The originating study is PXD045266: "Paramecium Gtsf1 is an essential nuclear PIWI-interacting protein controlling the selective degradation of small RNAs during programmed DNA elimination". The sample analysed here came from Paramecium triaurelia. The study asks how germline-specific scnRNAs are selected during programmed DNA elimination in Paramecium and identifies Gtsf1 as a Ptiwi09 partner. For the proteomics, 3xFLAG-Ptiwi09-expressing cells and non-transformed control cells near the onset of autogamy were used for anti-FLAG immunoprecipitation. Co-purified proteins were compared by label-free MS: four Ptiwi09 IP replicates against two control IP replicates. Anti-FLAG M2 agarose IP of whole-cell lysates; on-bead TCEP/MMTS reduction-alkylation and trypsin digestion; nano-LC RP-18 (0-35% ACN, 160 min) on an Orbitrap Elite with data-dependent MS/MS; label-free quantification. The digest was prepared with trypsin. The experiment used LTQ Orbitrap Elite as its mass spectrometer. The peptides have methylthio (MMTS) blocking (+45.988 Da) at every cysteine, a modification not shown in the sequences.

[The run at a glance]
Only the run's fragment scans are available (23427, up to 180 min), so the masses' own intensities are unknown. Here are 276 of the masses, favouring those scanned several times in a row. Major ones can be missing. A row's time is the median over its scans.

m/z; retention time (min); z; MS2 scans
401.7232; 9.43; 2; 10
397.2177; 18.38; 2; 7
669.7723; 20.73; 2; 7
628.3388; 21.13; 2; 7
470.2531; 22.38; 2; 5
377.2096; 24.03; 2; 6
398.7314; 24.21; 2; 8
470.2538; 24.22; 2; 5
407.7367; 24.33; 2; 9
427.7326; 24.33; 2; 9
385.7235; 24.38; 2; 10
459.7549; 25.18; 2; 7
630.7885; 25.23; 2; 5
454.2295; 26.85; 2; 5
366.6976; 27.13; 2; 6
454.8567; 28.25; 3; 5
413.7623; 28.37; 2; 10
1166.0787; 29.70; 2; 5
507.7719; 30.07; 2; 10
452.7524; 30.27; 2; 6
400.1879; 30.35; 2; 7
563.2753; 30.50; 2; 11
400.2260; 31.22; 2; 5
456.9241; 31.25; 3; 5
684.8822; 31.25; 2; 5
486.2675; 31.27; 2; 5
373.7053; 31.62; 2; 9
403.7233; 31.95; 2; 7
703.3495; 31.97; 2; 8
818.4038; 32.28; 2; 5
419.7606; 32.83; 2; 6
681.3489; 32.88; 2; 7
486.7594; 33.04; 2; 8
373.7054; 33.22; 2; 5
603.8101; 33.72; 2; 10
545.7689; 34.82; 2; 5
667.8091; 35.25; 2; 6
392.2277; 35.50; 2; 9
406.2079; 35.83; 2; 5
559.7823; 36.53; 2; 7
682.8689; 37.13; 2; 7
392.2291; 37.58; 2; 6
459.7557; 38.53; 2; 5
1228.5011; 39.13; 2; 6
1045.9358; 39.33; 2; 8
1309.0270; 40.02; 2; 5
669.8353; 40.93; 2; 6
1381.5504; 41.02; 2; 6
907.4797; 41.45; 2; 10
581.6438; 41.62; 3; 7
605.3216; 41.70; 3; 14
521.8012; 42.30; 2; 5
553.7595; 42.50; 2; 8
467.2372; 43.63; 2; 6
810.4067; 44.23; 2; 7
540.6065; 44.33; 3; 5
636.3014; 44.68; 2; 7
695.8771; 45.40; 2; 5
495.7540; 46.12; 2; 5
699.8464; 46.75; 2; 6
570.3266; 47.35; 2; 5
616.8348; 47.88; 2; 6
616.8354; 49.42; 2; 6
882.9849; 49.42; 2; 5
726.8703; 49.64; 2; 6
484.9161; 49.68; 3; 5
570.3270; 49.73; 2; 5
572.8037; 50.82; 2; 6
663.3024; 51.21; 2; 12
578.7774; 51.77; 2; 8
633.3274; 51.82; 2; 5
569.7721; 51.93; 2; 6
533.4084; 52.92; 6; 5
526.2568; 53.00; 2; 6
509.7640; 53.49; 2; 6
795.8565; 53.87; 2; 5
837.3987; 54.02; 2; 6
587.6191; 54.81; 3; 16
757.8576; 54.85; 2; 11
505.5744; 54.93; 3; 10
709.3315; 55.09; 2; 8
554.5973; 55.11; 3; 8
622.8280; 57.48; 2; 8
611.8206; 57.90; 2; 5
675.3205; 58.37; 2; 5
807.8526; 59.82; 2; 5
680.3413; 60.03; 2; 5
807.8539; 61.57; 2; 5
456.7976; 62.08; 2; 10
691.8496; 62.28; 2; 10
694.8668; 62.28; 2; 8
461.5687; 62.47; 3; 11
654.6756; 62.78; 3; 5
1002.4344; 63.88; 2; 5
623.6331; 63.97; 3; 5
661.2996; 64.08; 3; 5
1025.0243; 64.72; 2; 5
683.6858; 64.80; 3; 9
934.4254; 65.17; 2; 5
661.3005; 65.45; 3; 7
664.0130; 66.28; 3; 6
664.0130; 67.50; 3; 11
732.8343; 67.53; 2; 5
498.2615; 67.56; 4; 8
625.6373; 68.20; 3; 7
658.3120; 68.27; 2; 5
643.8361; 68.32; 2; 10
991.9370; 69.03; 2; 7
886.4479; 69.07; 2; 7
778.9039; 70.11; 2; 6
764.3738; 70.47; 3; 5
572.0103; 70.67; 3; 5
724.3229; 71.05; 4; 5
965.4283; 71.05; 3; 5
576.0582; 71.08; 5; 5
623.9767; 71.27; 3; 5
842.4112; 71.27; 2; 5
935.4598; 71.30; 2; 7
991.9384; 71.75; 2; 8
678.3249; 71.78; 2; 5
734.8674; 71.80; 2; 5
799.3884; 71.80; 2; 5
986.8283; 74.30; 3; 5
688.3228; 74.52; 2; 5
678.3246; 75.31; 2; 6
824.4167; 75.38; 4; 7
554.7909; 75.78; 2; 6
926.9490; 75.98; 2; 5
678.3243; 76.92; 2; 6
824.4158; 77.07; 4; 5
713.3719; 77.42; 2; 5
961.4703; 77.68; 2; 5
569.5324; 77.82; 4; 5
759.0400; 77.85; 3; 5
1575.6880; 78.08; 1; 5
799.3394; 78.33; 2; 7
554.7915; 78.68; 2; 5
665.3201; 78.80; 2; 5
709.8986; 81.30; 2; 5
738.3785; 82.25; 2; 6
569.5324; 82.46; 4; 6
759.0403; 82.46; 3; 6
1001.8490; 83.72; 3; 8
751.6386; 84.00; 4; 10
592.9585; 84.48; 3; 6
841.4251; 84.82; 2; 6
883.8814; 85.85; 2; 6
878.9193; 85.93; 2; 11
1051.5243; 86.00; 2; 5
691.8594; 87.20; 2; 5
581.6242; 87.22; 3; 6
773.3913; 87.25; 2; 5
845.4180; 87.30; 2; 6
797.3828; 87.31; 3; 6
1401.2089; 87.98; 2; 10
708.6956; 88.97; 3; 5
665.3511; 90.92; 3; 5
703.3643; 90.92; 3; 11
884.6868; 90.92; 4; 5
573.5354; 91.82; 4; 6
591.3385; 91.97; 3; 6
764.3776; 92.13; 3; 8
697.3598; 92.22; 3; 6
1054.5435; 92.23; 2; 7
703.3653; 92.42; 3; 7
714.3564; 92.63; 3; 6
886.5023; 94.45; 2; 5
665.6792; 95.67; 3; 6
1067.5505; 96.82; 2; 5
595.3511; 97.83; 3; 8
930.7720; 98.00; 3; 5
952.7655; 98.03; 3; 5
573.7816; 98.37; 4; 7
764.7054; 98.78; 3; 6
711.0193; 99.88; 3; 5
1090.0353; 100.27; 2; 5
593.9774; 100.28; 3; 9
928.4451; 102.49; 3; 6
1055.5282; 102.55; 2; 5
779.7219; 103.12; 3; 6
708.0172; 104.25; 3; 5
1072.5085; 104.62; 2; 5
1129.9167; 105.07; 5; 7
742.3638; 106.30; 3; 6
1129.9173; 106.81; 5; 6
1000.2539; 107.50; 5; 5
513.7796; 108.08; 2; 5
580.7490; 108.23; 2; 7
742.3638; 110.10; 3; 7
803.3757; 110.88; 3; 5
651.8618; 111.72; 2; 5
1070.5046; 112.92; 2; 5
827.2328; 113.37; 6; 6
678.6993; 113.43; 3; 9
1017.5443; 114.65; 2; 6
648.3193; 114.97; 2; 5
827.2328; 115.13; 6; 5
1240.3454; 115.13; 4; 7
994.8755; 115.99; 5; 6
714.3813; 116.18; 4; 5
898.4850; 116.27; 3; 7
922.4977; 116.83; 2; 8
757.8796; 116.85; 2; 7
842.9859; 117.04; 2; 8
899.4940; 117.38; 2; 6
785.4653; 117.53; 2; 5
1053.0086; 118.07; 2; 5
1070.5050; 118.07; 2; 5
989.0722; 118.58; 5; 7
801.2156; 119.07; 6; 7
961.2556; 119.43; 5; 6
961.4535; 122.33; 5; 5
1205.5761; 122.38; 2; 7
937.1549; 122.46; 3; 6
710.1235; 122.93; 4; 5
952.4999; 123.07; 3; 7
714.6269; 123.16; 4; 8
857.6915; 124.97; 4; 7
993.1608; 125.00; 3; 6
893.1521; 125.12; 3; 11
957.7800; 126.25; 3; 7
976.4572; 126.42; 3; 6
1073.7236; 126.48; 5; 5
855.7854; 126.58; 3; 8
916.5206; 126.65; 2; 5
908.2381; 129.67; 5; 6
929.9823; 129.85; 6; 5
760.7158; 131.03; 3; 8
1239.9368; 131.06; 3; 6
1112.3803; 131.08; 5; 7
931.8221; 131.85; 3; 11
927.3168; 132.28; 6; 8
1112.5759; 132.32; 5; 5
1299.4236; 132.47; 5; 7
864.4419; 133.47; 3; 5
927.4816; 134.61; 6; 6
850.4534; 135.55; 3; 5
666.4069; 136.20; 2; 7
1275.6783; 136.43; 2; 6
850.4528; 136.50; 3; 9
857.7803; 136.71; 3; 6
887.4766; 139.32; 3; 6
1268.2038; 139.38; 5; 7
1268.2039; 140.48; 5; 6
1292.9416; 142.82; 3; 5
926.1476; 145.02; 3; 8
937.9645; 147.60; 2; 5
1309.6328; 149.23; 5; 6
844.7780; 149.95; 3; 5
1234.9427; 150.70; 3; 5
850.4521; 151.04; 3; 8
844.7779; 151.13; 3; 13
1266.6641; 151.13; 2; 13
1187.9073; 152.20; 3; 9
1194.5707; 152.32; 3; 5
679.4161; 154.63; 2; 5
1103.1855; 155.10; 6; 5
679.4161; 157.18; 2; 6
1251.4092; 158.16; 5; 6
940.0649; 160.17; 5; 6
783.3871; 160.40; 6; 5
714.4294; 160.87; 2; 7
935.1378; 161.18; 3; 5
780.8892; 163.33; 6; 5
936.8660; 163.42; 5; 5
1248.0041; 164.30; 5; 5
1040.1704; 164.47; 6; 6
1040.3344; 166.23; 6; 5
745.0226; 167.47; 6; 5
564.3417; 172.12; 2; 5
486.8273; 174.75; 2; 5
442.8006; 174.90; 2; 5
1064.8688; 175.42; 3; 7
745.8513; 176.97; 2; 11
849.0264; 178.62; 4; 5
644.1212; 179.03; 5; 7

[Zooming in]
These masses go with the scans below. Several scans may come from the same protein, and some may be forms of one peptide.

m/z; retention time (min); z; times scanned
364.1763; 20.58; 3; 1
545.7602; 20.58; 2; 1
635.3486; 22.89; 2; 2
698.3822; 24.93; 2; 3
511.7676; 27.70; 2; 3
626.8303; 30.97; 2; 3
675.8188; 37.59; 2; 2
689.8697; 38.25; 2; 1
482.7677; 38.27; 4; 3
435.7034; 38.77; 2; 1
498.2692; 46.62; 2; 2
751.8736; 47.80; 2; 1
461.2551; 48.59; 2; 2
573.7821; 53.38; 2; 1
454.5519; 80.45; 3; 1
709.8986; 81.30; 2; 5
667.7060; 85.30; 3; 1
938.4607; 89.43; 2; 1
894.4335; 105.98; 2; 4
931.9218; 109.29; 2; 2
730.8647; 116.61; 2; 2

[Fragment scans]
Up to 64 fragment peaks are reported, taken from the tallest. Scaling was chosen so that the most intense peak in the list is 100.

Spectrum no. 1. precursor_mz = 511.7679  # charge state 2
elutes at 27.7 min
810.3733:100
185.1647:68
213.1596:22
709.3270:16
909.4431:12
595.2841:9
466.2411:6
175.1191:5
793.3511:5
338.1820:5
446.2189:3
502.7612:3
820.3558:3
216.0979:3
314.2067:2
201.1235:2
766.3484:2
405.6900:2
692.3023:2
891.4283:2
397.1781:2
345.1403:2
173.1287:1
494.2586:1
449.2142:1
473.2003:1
Match: LVTNEQYR (confidence 99%)
Fragment assignments: 175.1191: y1, 338.1820: y2, 466.2411: y3, 595.2841: y4, 709.3270: y5, 810.3733: y6, 405.6900: y6(2+), 909.4431: y7, 213.1596: b2, 314.2067: b3, 449.2142: y3-NH3, 692.3023: y5-NH3, 793.3511: y6-NH3, 397.1781: y6-NH3(2+), 891.4283: y7-H2O, 446.2189: y7-H2O(2+), 185.1647: a2, 502.7612: parent-H2O(2+), 173.1287: int VT-CO, 201.1235: int VT, 216.0979: int TN, 345.1403: int TNE, 473.2003: int TNEQ

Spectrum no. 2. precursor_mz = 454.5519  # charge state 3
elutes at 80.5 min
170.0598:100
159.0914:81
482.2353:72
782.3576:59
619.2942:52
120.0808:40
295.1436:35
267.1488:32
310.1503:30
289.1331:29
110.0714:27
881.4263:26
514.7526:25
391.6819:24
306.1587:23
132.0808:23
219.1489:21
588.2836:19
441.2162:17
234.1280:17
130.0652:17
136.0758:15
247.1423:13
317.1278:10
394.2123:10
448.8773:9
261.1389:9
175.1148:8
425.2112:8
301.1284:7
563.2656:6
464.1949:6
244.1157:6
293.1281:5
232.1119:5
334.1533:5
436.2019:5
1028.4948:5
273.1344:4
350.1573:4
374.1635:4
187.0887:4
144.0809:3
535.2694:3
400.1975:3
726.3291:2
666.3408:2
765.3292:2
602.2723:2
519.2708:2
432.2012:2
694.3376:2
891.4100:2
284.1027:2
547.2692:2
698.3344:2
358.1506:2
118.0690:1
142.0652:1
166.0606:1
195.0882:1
Match: WFFVYHGYSR (confidence 99%)
Fragment assignments: 425.2112: y3, 482.2353: y4, 619.2942: y5, 310.1503: y5(2+), 782.3576: y6, 391.6819: y6(2+), 881.4263: y7, 441.2162: y7(2+), 1028.4948: y8, 514.7526: y8(2+), 588.2836: y9(2+), 334.1533: b2, 602.2723: y5-NH3, 765.3292: y6-NH3, 306.1587: a2, 448.8773: parent-NH3(3+), 195.0882: int HG, 219.1489: int FV-CO, 247.1423: int FV, 267.1488: int FF-CO, 273.1344: int YH-CO, 295.1436: int FF, 301.1284: int YH, 358.1506: int YHG, 394.2123: int FFV, 400.1975: int VYH, 547.2692: int FVYH, 110.0714: imm(H), 120.0808: imm(F), 136.0758: imm(Y), 159.0914: imm(W)

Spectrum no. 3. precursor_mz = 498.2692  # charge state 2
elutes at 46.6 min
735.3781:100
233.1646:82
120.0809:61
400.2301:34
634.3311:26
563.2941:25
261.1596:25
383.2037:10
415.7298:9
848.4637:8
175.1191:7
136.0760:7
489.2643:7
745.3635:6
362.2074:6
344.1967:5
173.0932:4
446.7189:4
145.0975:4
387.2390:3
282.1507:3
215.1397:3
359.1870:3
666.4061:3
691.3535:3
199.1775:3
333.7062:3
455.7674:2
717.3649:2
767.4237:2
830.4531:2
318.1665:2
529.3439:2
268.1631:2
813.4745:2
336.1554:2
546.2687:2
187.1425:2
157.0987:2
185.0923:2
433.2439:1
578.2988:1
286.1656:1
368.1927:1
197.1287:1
Match: FLTAYPQR (confidence 99%)
Fragment assignments: 175.1191: y1, 400.2301: y3, 563.2941: y4, 282.1507: y4(2+), 634.3311: y5, 735.3781: y6, 368.1927: y6(2+), 848.4637: y7, 261.1596: b2, 362.2074: b3, 433.2439: b4, 383.2037: y3-NH3, 546.2687: y4-NH3, 717.3649: y6-H2O, 359.1870: y6-H2O(2+), 830.4531: y7-H2O, 415.7298: y7-H2O(2+), 344.1967: b3-H2O, 578.2988: b5-H2O, 233.1646: a2, 489.2643: parent-H2O(2+), 145.0975: int TA-CO, 173.0932: int TA, 187.1425: int LT-CO, 197.1287: int LT-H2O, 215.1397: int LT, 336.1554: int TAY, 120.0809: imm(F), 136.0760: imm(Y)

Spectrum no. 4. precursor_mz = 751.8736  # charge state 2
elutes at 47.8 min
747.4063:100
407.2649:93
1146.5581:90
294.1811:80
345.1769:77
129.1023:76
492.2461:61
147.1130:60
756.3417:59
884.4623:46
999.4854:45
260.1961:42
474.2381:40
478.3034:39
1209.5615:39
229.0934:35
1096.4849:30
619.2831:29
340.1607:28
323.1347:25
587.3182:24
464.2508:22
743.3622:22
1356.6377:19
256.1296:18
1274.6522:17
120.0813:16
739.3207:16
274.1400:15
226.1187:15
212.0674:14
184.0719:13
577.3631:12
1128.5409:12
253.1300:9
Match: NNKFDHPQDIFK (confidence 99%)
Fragment assignments: 147.1130: y1, 294.1811: y2, 407.2649: y3, 747.4063: y6, 884.4623: y7, 999.4854: y8, 1146.5581: y9, 1274.6522: y10, 229.0934: b2, 619.2831: b5, 756.3417: b6, 1096.4849: b9, 1209.5615: b10, 1356.6377: b11, 129.1023: y1-H2O, 1128.5409: y9-H2O, 212.0674: b2-NH3, 340.1607: b3-NH3, 739.3207: b6-NH3, 743.3622: parent-NH3(2+), 226.1187: int PQ, 120.0813: imm(F)

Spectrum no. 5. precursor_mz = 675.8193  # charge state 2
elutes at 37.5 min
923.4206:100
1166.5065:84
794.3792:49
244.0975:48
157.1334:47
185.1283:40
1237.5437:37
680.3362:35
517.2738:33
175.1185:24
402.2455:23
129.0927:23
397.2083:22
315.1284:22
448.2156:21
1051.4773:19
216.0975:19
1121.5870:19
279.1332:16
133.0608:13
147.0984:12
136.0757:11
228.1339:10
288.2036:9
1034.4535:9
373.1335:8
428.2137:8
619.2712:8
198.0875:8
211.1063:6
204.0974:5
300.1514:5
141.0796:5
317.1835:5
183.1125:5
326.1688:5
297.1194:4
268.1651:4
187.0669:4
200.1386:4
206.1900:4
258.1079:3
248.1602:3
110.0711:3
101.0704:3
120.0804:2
Match: IAN[+0.9840]QENYDNIR (confidence 99%)
Fragment assignments: 175.1185: y1, 288.2036: y2, 402.2455: y3, 517.2738: y4, 680.3362: y5, 794.3792: y6, 923.4206: y7, 1051.4773: y8, 1166.5065: y9, 1237.5437: y10, 619.2712: y10(2+), 185.1283: b2, 300.1514: b3, 428.2137: b4, 1034.4535: y8-NH3, 157.1334: a2, 200.1386: int NI-CO, 228.1339: int NI, 258.1079: int QE, 315.1284: int AN[+0.9840]Q, 373.1335: int N[+0.9840]QE, 101.0704: imm(Q), 136.0757: imm(Y)

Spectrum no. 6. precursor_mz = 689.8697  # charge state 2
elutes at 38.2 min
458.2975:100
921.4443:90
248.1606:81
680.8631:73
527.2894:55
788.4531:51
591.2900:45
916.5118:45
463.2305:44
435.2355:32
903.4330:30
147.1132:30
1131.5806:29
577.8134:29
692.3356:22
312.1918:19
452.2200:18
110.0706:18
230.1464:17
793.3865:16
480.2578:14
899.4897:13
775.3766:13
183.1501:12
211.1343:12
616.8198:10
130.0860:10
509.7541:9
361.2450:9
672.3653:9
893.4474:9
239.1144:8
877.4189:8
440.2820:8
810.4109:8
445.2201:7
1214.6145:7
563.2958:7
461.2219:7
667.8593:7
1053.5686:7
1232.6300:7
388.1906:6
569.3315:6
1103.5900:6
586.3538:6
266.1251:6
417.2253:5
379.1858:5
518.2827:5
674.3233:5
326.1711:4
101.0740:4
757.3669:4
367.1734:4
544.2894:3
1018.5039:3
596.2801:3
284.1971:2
Match: [-17.0265]-QITHQTTQPLTK (confidence 99%)
Fragment assignments: 147.1132: y1, 248.1606: y2, 361.2450: y3, 458.2975: y4, 586.3538: y5, 788.4531: y7, 916.5118: y8, 1053.5686: y9, 527.2894: y9(2+), 577.8134: y10(2+), 326.1711: b3, 463.2305: b4, 591.2900: b5, 692.3356: b6, 793.3865: b7, 921.4443: b8, 461.2219: b8(2+), 1018.5039: b9, 509.7541: b9(2+), 1131.5806: b10, 1232.6300: b11, 616.8198: b11(2+), 130.0860: y1-NH3, 569.3315: y5-NH3, 899.4897: y8-NH3, 518.2827: y9-H2O(2+), 445.2201: b4-H2O, 674.3233: b6-H2O, 775.3766: b7-H2O, 388.1906: b7-H2O(2+), 903.4330: b8-H2O, 452.2200: b8-H2O(2+), 1214.6145: b11-H2O, 435.2355: a4, 563.2958: a5, 893.4474: a8, 1103.5900: a10, 680.8631: parent-H2O(2+), 239.1144: int TH, 266.1251: int HQ, 312.1918: int PLT, 367.1734: int THQ, 480.2578: int ITHQ, 110.0706: imm(H)

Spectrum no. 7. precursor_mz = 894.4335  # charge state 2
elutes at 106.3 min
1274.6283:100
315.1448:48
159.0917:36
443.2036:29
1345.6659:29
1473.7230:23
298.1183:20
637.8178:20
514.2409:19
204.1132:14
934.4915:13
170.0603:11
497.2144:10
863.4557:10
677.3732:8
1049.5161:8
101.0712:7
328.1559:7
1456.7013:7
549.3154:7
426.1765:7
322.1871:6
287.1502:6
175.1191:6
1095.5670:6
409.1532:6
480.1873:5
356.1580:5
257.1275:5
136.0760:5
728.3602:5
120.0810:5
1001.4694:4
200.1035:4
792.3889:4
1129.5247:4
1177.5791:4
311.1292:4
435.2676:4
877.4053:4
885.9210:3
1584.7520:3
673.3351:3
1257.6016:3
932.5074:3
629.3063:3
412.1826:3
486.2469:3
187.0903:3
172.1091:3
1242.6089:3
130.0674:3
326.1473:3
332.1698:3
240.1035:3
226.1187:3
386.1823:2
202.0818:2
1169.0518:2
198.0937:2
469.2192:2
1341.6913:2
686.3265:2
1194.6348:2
Match: WQQAPQDAWQNLFR (confidence 50%) / WQQAPQDAWQNIFR (confidence 50%)
Leucine and isoleucine cannot be told apart here.
Fragment assignments, assuming the first: 175.1191: y1, 322.1871: y2, 435.2676: y3, 549.3154: y4, 677.3732: y5, 863.4557: y6, 934.4915: y7, 1049.5161: y8, 1177.5791: y9, 1274.6283: y10, 637.8178: y10(2+), 1345.6659: y11, 673.3351: y11(2+), 1473.7230: y12, 315.1448: b2, 443.2036: b3, 514.2409: b4, 1257.6016: y10-NH3, 629.3063: y10-NH3(2+), 1456.7013: y12-NH3, 728.3602: y12-H2O(2+), 1584.7520: y13-NH3, 792.3889: y13-H2O(2+), 298.1183: b2-NH3, 426.1765: b3-NH3, 497.2144: b4-NH3, 287.1502: a2, 486.2469: a4, 885.9210: parent-NH3(2+), 172.1091: int QA-CO, 200.1035: int QA, 226.1187: int PQ, 386.1823: int AWQ, 412.1826: int APQD, 101.0712: imm(Q), 120.0810: imm(F), 159.0917: imm(W)

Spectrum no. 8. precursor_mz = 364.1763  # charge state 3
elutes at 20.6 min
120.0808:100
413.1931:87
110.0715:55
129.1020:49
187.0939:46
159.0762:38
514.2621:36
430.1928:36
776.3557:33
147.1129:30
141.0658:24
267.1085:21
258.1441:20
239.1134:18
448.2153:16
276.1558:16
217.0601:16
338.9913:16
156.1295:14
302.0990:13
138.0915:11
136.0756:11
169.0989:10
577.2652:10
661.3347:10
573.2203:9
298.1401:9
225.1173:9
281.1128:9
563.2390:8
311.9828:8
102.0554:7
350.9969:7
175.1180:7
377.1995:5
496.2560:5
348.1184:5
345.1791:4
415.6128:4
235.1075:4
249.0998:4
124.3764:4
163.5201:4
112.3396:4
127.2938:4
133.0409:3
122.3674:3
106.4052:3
Match: KGEDFTHEK (confidence 98%)
Fragment assignments: 147.1129: y1, 276.1558: y2, 514.2621: y4, 661.3347: y5, 776.3557: y6, 430.1928: b4, 577.2652: b5, 129.1020: y1-H2O, 258.1441: y2-H2O, 496.2560: y4-H2O, 169.0989: b2-NH3, 298.1401: b3-NH3, 239.1134: int TH, 249.0998: int HE-H2O, 267.1085: int HE, 302.0990: int GED, 102.0554: imm(E), 110.0715: imm(H), 120.0808: imm(F)

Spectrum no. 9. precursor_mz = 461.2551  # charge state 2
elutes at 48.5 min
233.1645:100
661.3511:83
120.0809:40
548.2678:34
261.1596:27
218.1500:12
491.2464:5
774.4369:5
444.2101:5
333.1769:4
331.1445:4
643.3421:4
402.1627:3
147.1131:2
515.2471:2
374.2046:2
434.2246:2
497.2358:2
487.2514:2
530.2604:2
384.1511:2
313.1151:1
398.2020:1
Match: FILGGTDAK (confidence 50%) / FLLGGTDAK (confidence 50%)
Leucine and isoleucine cannot be told apart here.
Fragment assignments, assuming the first: 147.1131: y1, 218.1500: y2, 333.1769: y3, 434.2246: y4, 491.2464: y5, 548.2678: y6, 661.3511: y7, 774.4369: y8, 261.1596: b2, 530.2604: y6-H2O, 643.3421: y7-H2O, 233.1645: a2, 120.0809: imm(F)

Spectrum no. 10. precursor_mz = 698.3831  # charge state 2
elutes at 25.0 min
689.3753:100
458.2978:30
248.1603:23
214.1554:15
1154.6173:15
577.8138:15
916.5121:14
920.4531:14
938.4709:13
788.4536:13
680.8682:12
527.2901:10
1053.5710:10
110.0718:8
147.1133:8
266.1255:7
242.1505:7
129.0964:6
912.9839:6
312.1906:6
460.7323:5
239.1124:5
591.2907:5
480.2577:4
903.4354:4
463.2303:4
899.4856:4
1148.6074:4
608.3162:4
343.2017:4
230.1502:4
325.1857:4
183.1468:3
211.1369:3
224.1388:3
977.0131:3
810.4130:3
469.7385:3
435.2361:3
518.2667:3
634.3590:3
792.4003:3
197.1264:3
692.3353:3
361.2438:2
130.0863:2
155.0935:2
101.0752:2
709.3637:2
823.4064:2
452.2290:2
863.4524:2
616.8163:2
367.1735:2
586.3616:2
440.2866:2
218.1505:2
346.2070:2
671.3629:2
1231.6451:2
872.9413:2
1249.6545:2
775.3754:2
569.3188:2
Relative to scan 6, this peptide measures about 17.03 Da heavier. The peaks in common include scan 6's y3, y4, y5, y7, y8, y9, y9(2+) and y10(2+). Shifted by that mass: scan 6's b3 to 343.2017, b4 to 480.2577, b5 to 608.3162, b6 to 709.3637, b7 to 810.4130.
Match: QITHQTTQPLTK (confidence 99%)
Fragment assignments: 147.1133: y1, 248.1603: y2, 361.2438: y3, 458.2978: y4, 586.3616: y5, 788.4536: y7, 916.5121: y8, 1053.5710: y9, 527.2901: y9(2+), 1154.6173: y10, 577.8138: y10(2+), 634.3590: y11(2+), 242.1505: b2, 343.2017: b3, 480.2577: b4, 608.3162: b5, 709.3637: b6, 810.4130: b7, 938.4709: b8, 469.7385: b8(2+), 518.2667: b9(2+), 1148.6074: b10, 1249.6545: b11, 130.0863: y1-NH3, 230.1502: y2-H2O, 440.2866: y4-H2O, 899.4856: y8-NH3, 224.1388: b2-H2O, 325.1857: b3-H2O, 463.2303: b4-NH3, 591.2907: b5-NH3, 692.3353: b6-NH3, 792.4003: b7-H2O, 920.4531: b8-H2O, 460.7323: b8-H2O(2+), 1231.6451: b11-H2O, 616.8163: b11-NH3(2+), 214.1554: a2, 689.3753: parent-H2O(2+), 239.1124: int TH, 266.1255: int HQ, 312.1906: int PLT, 367.1735: int THQ, 110.0718: imm(H)

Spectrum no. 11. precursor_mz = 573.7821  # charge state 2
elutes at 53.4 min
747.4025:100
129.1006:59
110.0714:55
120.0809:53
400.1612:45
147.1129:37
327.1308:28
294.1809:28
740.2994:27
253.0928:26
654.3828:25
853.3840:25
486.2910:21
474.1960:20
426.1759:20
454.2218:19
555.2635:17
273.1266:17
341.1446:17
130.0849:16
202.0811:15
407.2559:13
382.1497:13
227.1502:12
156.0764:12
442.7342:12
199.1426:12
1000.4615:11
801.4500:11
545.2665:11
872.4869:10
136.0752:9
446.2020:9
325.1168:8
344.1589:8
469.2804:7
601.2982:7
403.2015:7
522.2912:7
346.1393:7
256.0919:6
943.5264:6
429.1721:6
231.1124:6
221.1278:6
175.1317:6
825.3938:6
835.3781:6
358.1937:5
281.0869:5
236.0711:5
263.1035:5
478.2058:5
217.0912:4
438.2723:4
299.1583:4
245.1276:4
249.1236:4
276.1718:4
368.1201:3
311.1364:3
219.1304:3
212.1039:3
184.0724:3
Against scan 4, the neutral mass is about 356.18 Da lighter. The peaks in common include that scan's y1, y2 and y6. Shifted by that mass: that scan's b5 to 263.1035 (b2 here), b6 to 400.1612 (b3 here), b9 to 740.2994 (b6 here), b10 to 853.3840 (b7 here).
Match: FDHPQDIFK (confidence 98%)
Fragment assignments: 147.1129: y1, 294.1809: y2, 522.2912: y4, 747.4025: y6, 442.7342: y7(2+), 263.1035: b2, 400.1612: b3, 740.2994: b6, 853.3840: b7, 129.1006: y1-H2O, 130.0849: y1-NH3, 276.1718: y2-H2O, 382.1497: b3-H2O, 835.3781: b7-H2O, 825.3938: a7, 253.0928: int DH, 341.1446: int PQD, 478.2058: int DHPQ, 601.2982: int PQDIF, 110.0714: imm(H), 120.0809: imm(F)

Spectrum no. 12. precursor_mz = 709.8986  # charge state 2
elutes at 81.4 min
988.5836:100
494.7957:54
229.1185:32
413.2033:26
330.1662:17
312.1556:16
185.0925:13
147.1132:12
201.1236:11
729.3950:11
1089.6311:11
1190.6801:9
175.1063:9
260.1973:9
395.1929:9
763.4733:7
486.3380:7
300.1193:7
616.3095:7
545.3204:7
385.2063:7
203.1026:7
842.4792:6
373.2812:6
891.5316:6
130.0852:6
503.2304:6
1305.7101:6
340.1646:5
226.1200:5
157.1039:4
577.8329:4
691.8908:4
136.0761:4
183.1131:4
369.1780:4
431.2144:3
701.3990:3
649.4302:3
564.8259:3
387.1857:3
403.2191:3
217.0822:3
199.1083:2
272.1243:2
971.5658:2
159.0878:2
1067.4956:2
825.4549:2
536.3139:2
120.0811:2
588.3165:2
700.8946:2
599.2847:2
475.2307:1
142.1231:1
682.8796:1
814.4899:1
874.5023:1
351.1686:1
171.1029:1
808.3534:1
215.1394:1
Match: LDTTPQNYLLIK (confidence 50%) / LDTTPQNYILIK (confidence 50%)
Leucine and isoleucine cannot be told apart here.
Fragment assignments, assuming the first: 147.1132: y1, 260.1973: y2, 373.2812: y3, 649.4302: y5, 763.4733: y6, 891.5316: y7, 988.5836: y8, 494.7957: y8(2+), 1089.6311: y9, 545.3204: y9(2+), 1190.6801: y10, 1305.7101: y11, 229.1185: b2, 330.1662: b3, 431.2144: b4, 130.0852: y1-NH3, 874.5023: y7-NH3, 971.5658: y8-NH3, 536.3139: y9-H2O(2+), 312.1556: b3-H2O, 413.2033: b4-H2O, 201.1236: a2, 403.2191: a4, 700.8946: parent-H2O(2+), 175.1063: int TT-CO, 185.0925: int TT-H2O, 199.1083: int TP, 203.1026: int TT, 217.0822: int DT, 226.1200: int PQ, 340.1646: int PQN, 616.3095: int PQNYL, 729.3950: int PQNYLL, 136.0761: imm(Y)

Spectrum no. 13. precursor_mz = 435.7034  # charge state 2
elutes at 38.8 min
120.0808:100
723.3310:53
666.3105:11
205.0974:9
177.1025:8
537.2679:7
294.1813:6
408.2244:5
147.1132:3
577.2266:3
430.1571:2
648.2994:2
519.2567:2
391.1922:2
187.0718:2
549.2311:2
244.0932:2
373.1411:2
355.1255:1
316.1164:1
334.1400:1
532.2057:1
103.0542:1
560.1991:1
Match: FGEENFK (confidence 99%)
Fragment assignments: 147.1132: y1, 294.1813: y2, 408.2244: y3, 537.2679: y4, 666.3105: y5, 723.3310: y6, 205.0974: b2, 334.1400: b3, 577.2266: b5, 519.2567: y4-H2O, 648.2994: y5-H2O, 560.1991: b5-NH3, 177.1025: a2, 549.2311: a5, 187.0718: int GE, 244.0932: int EN, 316.1164: int GEE, 430.1571: int GEEN, 120.0808: imm(F)

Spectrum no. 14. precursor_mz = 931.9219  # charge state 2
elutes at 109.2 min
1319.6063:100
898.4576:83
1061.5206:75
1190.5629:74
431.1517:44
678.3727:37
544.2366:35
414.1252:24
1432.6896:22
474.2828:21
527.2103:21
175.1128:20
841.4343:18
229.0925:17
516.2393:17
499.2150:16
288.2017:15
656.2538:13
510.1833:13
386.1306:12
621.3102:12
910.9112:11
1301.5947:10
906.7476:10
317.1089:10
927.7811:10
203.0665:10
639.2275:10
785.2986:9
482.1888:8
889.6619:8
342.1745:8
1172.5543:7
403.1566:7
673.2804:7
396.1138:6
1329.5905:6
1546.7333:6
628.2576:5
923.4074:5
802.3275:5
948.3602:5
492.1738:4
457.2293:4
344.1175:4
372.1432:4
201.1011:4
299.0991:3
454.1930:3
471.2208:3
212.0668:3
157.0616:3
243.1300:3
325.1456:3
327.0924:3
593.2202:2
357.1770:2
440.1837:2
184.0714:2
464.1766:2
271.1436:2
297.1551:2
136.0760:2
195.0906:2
Match: SDNNLEEYGYGFWLR (confidence 99%)
Fragment assignments: 288.2017: y2, 474.2828: y3, 678.3727: y5, 841.4343: y6, 898.4576: y7, 1061.5206: y8, 1190.5629: y9, 1319.6063: y10, 1432.6896: y11, 1546.7333: y12, 203.0665: b2, 317.1089: b3, 431.1517: b4, 544.2366: b5, 673.2804: b6, 802.3275: b7, 1172.5543: y9-H2O, 1301.5947: y10-H2O, 299.0991: b3-H2O, 414.1252: b4-NH3, 527.2103: b5-NH3, 656.2538: b6-NH3, 785.2986: b7-NH3, 948.3602: b8-NH3, 403.1566: a4, 516.2393: a5, 923.4074: parent-NH3(2+), 229.0925: int NN, 342.1745: int NNL, 344.1175: int DNN, 357.1770: int NLE, 471.2208: int NNLE, 136.0760: imm(Y)

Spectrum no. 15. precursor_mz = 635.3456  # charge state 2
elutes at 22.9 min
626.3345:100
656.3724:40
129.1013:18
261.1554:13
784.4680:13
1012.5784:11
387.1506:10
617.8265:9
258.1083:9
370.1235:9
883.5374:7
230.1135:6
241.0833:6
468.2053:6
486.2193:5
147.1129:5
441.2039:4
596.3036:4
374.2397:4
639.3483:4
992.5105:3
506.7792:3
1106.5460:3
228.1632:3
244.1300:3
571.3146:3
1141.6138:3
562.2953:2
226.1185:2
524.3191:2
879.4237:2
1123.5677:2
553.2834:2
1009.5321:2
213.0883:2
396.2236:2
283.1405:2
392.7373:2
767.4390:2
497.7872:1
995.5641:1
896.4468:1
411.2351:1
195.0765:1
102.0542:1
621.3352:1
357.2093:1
Match: QEEVKPGQINK (confidence 99%)
Fragment assignments: 147.1129: y1, 261.1554: y2, 374.2397: y3, 656.3724: y6, 784.4680: y7, 392.7373: y7(2+), 883.5374: y8, 1012.5784: y9, 1141.6138: y10, 571.3146: y10(2+), 258.1083: b2, 387.1506: b3, 486.2193: b4, 896.4468: b8, 1009.5321: b9, 1123.5677: b10, 562.2953: b10(2+), 129.1013: y1-H2O, 244.1300: y2-NH3, 357.2093: y3-NH3, 639.3483: y6-NH3, 767.4390: y7-NH3, 497.7872: y9-H2O(2+), 241.0833: b2-NH3, 370.1235: b3-NH3, 468.2053: b4-H2O, 596.3036: b5-H2O, 879.4237: b8-NH3, 992.5105: b9-NH3, 1106.5460: b10-NH3, 553.2834: b10-H2O(2+), 230.1135: a2, 626.3345: parent-H2O(2+), 283.1405: int PGQ, 396.2236: int PGQI, 411.2351: int KPGQ, 102.0542: imm(E)

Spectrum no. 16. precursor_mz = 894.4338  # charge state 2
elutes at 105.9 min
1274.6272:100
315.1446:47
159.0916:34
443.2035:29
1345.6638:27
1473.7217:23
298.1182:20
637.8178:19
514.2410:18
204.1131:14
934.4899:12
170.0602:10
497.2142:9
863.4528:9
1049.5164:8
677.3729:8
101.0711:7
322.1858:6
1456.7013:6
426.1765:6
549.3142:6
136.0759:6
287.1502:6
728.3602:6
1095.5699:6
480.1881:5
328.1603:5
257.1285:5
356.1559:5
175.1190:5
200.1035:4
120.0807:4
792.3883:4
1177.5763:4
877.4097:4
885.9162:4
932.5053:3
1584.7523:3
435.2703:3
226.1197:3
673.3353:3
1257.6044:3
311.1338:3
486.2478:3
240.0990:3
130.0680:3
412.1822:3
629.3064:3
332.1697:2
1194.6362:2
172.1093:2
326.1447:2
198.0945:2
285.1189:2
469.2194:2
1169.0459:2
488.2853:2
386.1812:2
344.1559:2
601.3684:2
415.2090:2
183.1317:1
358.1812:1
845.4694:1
Match: WQQAPQDAWQNLFR (confidence 50%) / WQQAPQDAWQNIFR (confidence 50%)
Leucine and isoleucine cannot be told apart here.
Fragment assignments, assuming the first: 175.1190: y1, 322.1858: y2, 435.2703: y3, 549.3142: y4, 677.3729: y5, 863.4528: y6, 934.4899: y7, 1049.5164: y8, 1177.5763: y9, 1274.6272: y10, 637.8178: y10(2+), 1345.6638: y11, 673.3353: y11(2+), 1473.7217: y12, 315.1446: b2, 443.2035: b3, 514.2410: b4, 1257.6044: y10-NH3, 629.3064: y10-NH3(2+), 1456.7013: y12-NH3, 728.3602: y12-H2O(2+), 1584.7523: y13-NH3, 792.3883: y13-H2O(2+), 298.1182: b2-NH3, 426.1765: b3-NH3, 497.2142: b4-NH3, 287.1502: a2, 415.2090: a3, 486.2478: a4, 885.9162: parent-NH3(2+), 172.1093: int QA-CO, 200.1035: int QA, 226.1197: int PQ, 328.1603: int QQA, 386.1812: int AWQ, 412.1822: int APQD, 101.0711: imm(Q), 120.0807: imm(F), 159.0916: imm(W)

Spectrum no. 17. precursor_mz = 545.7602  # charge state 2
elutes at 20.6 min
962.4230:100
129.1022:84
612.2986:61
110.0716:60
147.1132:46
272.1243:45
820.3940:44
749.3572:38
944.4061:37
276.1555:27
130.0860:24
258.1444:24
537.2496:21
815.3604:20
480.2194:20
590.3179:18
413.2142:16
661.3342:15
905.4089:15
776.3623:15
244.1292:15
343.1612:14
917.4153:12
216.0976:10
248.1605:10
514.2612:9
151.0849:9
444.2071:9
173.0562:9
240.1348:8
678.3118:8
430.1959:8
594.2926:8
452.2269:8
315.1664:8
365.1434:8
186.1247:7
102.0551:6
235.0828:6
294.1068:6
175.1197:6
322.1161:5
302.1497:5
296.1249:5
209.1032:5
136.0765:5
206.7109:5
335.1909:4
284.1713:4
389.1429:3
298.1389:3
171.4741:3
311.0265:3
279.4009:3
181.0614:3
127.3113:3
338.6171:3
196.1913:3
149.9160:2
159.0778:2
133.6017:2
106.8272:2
The same neutral mass as scan 8, in a different charge state and at about the same time. The peaks in common include that scan's b4, y1, y2, y4, y5 and y6.
Match: KGEDFTHEK (confidence 99%)
Fragment assignments: 147.1132: y1, 276.1555: y2, 413.2142: y3, 514.2612: y4, 661.3342: y5, 776.3623: y6, 905.4089: y7, 962.4230: y8, 186.1247: b2, 315.1664: b3, 430.1959: b4, 678.3118: b6, 815.3604: b7, 944.4061: b8, 129.1022: y1-H2O, 130.0860: y1-NH3, 258.1444: y2-H2O, 444.2071: y7-H2O(2+), 298.1389: b3-NH3, 537.2496: parent-NH3(2+), 102.0551: imm(E), 110.0716: imm(H)

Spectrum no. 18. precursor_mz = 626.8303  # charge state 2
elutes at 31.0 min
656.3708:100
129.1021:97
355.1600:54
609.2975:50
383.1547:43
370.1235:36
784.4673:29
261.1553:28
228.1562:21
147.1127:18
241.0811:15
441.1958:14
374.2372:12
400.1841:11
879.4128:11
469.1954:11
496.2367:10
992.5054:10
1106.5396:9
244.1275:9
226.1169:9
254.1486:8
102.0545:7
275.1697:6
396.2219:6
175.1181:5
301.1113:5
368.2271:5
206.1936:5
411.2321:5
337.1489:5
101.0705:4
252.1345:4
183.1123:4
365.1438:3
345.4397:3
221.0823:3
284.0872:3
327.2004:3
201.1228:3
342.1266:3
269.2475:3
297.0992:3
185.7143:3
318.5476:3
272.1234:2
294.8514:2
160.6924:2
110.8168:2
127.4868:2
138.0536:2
Relative to scan 15, the neutral mass is about 17.03 Da lighter. Shared peaks include that scan's y1, y2, y3, y6 and y7. Shifted by that mass: scan 15's b2 to 241.0811, b3 to 370.1235, b4 to 469.1954, b8 to 879.4128, b9 to 992.5054.
Match: [-17.0265]-QEEVKPGQINK (confidence 99%)
Fragment assignments: 147.1127: y1, 261.1553: y2, 374.2372: y3, 656.3708: y6, 784.4673: y7, 241.0811: b2, 370.1235: b3, 469.1954: b4, 879.4128: b8, 992.5054: b9, 1106.5396: b10, 129.1021: y1-H2O, 244.1275: y2-NH3, 342.1266: a3, 441.1958: a4, 396.2219: int PGQI, 411.2321: int KPGQ, 101.0705: imm(Q), 102.0545: imm(E)

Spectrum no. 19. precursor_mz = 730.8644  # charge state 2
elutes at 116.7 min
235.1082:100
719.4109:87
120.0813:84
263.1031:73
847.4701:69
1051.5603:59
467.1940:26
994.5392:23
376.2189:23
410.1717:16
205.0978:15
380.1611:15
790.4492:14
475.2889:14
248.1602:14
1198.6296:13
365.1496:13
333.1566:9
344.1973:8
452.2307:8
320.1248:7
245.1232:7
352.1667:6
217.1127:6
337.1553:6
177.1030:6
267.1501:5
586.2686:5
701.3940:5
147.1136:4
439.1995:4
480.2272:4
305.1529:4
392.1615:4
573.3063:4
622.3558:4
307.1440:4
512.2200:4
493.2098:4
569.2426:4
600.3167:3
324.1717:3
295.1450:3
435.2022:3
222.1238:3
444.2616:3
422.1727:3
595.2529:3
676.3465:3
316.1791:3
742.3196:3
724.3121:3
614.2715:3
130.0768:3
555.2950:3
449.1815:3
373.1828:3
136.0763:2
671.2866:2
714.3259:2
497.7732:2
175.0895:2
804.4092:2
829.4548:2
Match: DFFGFGAPFVQTK (confidence 99%)
Fragment assignments: 147.1136: y1, 248.1602: y2, 376.2189: y3, 475.2889: y4, 622.3558: y5, 719.4109: y6, 790.4492: y7, 847.4701: y8, 994.5392: y9, 497.7732: y9(2+), 1051.5603: y10, 1198.6296: y11, 263.1031: b2, 410.1717: b3, 467.1940: b4, 671.2866: b6, 742.3196: b7, 701.3940: y6-H2O, 829.4548: y8-H2O, 392.1615: b3-H2O, 449.1815: b4-H2O, 724.3121: b7-H2O, 235.1082: a2, 439.1995: a4, 714.3259: a7, 177.1030: int FG-CO, 205.0978: int FG, 267.1501: int FF-CO, 295.1450: int FF, 333.1566: int GFGA, 344.1973: int PFV, 352.1667: int FFG, 573.3063: int PFVQT, 120.0813: imm(F)

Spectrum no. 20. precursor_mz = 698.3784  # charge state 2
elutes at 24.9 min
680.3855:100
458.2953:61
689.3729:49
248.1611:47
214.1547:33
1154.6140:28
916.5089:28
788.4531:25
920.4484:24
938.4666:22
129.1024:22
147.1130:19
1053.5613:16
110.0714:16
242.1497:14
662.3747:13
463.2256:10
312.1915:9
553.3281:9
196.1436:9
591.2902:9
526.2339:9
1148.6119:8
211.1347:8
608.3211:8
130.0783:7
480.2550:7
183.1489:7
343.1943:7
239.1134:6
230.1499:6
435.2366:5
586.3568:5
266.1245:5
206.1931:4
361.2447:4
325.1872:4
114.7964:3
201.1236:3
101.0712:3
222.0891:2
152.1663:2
Same precursor as scan 10 and at about the same time. Shared peaks include that scan's y2, y3, y4, y5, y7, y8, y9 and y10.
Match: QITHQTTQPLTK (confidence 90%)
Fragment assignments: 147.1130: y1, 248.1611: y2, 361.2447: y3, 458.2953: y4, 586.3568: y5, 788.4531: y7, 916.5089: y8, 1053.5613: y9, 1154.6140: y10, 242.1497: b2, 343.1943: b3, 480.2550: b4, 608.3211: b5, 938.4666: b8, 1148.6119: b10, 129.1024: y1-H2O, 230.1499: y2-H2O, 325.1872: b3-H2O, 463.2256: b4-NH3, 591.2902: b5-NH3, 920.4484: b8-H2O, 101.0712: a1, 214.1547: a2, 689.3729: parent-H2O(2+), 239.1134: int TH, 266.1245: int HQ, 312.1915: int PLT, 110.0714: imm(H)

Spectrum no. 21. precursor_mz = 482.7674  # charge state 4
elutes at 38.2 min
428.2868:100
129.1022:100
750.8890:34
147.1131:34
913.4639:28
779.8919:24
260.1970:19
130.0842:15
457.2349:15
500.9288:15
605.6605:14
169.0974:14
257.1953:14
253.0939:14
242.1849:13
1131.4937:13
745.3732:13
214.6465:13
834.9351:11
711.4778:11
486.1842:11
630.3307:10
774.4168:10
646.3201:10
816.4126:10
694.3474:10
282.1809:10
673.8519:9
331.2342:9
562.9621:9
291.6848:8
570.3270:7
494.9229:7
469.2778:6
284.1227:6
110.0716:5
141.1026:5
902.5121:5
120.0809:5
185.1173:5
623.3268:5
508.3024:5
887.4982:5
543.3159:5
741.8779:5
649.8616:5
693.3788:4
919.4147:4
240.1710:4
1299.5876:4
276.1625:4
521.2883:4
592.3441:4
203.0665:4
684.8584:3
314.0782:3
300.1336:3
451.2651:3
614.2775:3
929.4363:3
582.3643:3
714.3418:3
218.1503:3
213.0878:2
Match: LKKPDTGFKPADSDPAIK (confidence 99%)
Fragment assignments: 147.1131: y1, 260.1970: y2, 331.2342: y3, 428.2868: y4, 214.6465: y4(2+), 543.3159: y5, 745.3732: y7, 816.4126: y8, 913.4639: y9, 457.2349: y9(2+), 521.2883: y10(2+), 623.3268: y12(2+), 673.8519: y13(2+), 779.8919: y15(2+), 562.9621: y16(3+), 605.6605: y17(3+), 242.1849: b2, 582.3643: b5, 291.6848: b5(2+), 887.4982: b8, 508.3024: b9(2+), 592.3441: b11(2+), 649.8616: b12(2+), 693.3788: b13(2+), 750.8890: b14(2+), 500.9288: b14(3+), 834.9351: b16(2+), 129.1022: y1-H2O, 130.0842: y1-NH3, 684.8584: b13-NH3(2+), 741.8779: b14-H2O(2+), 141.1026: int PA-CO, 169.0974: int PA, 203.0665: int DS, 213.0878: int PD, 257.1953: int KK, 282.1809: int PAI, 284.1227: int PAD, 469.2778: int KKPD, 486.1842: int PADSD, 646.3201: int PDTGFK, 120.0809: imm(F)

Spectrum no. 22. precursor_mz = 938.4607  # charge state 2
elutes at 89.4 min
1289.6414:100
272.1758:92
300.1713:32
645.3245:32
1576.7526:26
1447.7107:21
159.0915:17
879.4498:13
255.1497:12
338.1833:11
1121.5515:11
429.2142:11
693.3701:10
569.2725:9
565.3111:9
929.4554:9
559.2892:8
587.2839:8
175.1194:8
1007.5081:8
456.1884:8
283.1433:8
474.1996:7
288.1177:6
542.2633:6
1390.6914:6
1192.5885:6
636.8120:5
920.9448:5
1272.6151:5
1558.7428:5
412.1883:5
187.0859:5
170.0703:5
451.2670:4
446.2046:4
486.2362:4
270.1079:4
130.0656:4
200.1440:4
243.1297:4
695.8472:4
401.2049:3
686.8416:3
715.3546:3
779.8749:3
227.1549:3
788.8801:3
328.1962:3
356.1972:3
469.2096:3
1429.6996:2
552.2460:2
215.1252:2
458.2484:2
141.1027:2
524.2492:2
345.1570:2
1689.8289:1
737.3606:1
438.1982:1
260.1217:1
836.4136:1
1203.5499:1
Match: WIEGTPANQWQNLYR (confidence 99%)
Fragment assignments: 175.1194: y1, 338.1833: y2, 451.2670: y3, 565.3111: y4, 693.3701: y5, 879.4498: y6, 1007.5081: y7, 1121.5515: y8, 1192.5885: y9, 1289.6414: y10, 645.3245: y10(2+), 1390.6914: y11, 695.8472: y11(2+), 1447.7107: y12, 1576.7526: y13, 788.8801: y13(2+), 1689.8289: y14, 300.1713: b2, 429.2142: b3, 486.2362: b4, 587.2839: b5, 1272.6151: y10-NH3, 636.8120: y10-NH3(2+), 686.8416: y11-H2O(2+), 1429.6996: y12-H2O, 715.3546: y12-H2O(2+), 1558.7428: y13-H2O, 779.8749: y13-H2O(2+), 836.4136: y14-H2O(2+), 569.2725: b5-H2O, 737.3606: b7-H2O, 272.1758: a2, 559.2892: a5, 929.4554: parent-H2O(2+), 270.1079: int EGT-H2O, 283.1433: int PAN, 288.1177: int EGT, 401.2049: int IEGT, 159.0915: imm(W)

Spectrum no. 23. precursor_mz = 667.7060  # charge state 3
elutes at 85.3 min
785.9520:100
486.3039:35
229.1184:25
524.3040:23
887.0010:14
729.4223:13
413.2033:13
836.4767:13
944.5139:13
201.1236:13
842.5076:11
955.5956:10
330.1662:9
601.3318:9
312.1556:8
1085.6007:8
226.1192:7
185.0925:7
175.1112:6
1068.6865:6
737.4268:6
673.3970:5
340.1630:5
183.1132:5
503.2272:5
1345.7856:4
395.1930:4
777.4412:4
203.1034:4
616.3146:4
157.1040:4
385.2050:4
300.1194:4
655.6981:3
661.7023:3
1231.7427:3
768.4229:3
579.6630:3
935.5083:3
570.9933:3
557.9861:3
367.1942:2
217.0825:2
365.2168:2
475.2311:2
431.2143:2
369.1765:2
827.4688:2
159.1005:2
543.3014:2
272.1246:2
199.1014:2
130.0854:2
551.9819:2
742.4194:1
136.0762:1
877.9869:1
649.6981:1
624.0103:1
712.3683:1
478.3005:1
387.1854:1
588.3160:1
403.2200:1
Match: LDTTPQNYLLIKDPITR (confidence 50%) / LDTTPQNYILIKDPITR (confidence 50%)
Leucine and isoleucine cannot be told apart here.
Fragment assignments, assuming the first: 486.3039: y4, 601.3318: y5, 729.4223: y6, 365.2168: y6(2+), 842.5076: y7, 955.5956: y8, 478.3005: y8(2+), 1068.6865: y9, 1231.7427: y10, 1345.7856: y11, 673.3970: y11(2+), 737.4268: y12(2+), 785.9520: y13(2+), 836.4767: y14(2+), 557.9861: y14(3+), 887.0010: y15(2+), 944.5139: y16(2+), 229.1184: b2, 330.1662: b3, 431.2143: b4, 777.4412: y13-NH3(2+), 827.4688: y14-H2O(2+), 877.9869: y15-H2O(2+), 935.5083: y16-H2O(2+), 312.1556: b3-H2O, 413.2033: b4-H2O, 201.1236: a2, 403.2200: a4, 661.7023: parent-H2O(3+), 185.0925: int TT-H2O, 203.1034: int TT, 217.0825: int DT, 226.1192: int PQ, 340.1630: int PQN, 503.2272: int PQNY, 136.0762: imm(Y)

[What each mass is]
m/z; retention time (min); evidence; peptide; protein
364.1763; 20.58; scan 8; KGEDFTHEK; Uncharacterized protein (A0A8S1SCR8)
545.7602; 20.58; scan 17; KGEDFTHEK; Uncharacterized protein (A0A8S1SCR8)
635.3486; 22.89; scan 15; QEEVKPGQINK; Uncharacterized protein (A0A8S1SCR8)
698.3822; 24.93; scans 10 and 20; QITHQTTQPLTK; Uncharacterized protein (A0A8S1SCR8)
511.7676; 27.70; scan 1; LVTNEQYR; Uncharacterized protein (A0A8S1SCR8)
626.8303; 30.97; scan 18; [-17.0265]-QEEVKPGQINK; Uncharacterized protein (A0A8S1SCR8)
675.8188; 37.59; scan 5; IAN[+0.9840]QENYDNIR; Uncharacterized protein (A0A8S1SCR8)
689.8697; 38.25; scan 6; [-17.0265]-QITHQTTQPLTK; Uncharacterized protein (A0A8S1SCR8)
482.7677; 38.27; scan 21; LKKPDTGFKPADSDPAIK; Uncharacterized protein (A0A8S1SCR8)
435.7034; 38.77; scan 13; FGEENFK; Uncharacterized protein (A0A8S1SCR8)
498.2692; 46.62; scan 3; FLTAYPQR; Uncharacterized protein (A0A8S1SCR8)
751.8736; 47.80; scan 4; NNKFDHPQDIFK; Uncharacterized protein (A0A8S1SCR8)
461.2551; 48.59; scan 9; FILGGTDAK (I or L uncertain); Uncharacterized protein (A0A8S1SCR8)
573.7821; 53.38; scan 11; FDHPQDIFK; Uncharacterized protein (A0A8S1SCR8)
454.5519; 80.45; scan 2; WFFVYHGYSR; Uncharacterized protein (A0A8S1SCR8)
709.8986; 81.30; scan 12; LDTTPQNYLLIK (I or L uncertain); Uncharacterized protein (A0A8S1SCR8)
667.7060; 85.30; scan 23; LDTTPQNYLLIKDPITR (I or L uncertain); Uncharacterized protein (A0A8S1SCR8)
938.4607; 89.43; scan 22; WIEGTPANQWQNLYR; Uncharacterized protein (A0A8S1SCR8)
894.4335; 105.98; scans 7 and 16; WQQAPQDAWQNLFR (I or L uncertain); Uncharacterized protein (A0A8S1SCR8)
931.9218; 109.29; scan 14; SDNNLEEYGYGFWLR; Uncharacterized protein (A0A8S1SCR8)
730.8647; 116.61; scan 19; DFFGFGAPFVQTK; Uncharacterized protein (A0A8S1SCR8)

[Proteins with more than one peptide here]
- Scans 1, 2, 3, 4, 5, 6, 7, 8, 9, 10, 11, 12, 13, 14, 15, 16, 17, 18, 19, 20, 21, 22 and 23: 18 peptides of Uncharacterized protein (POCTA_138.1.T0090058, A0A8S1SCR8, Paramecium octaurelia). These scans cover residues 3668-3679, 3691-3701, 3721-3735, 3758-3768, 3854-3862, 3912-3919, 3949-3962, 4113-4130, 4162-4169, 4257-4275, 4327-4343, 4373-4387, 4445-4454 and 4515-4536 of its 7602 residues.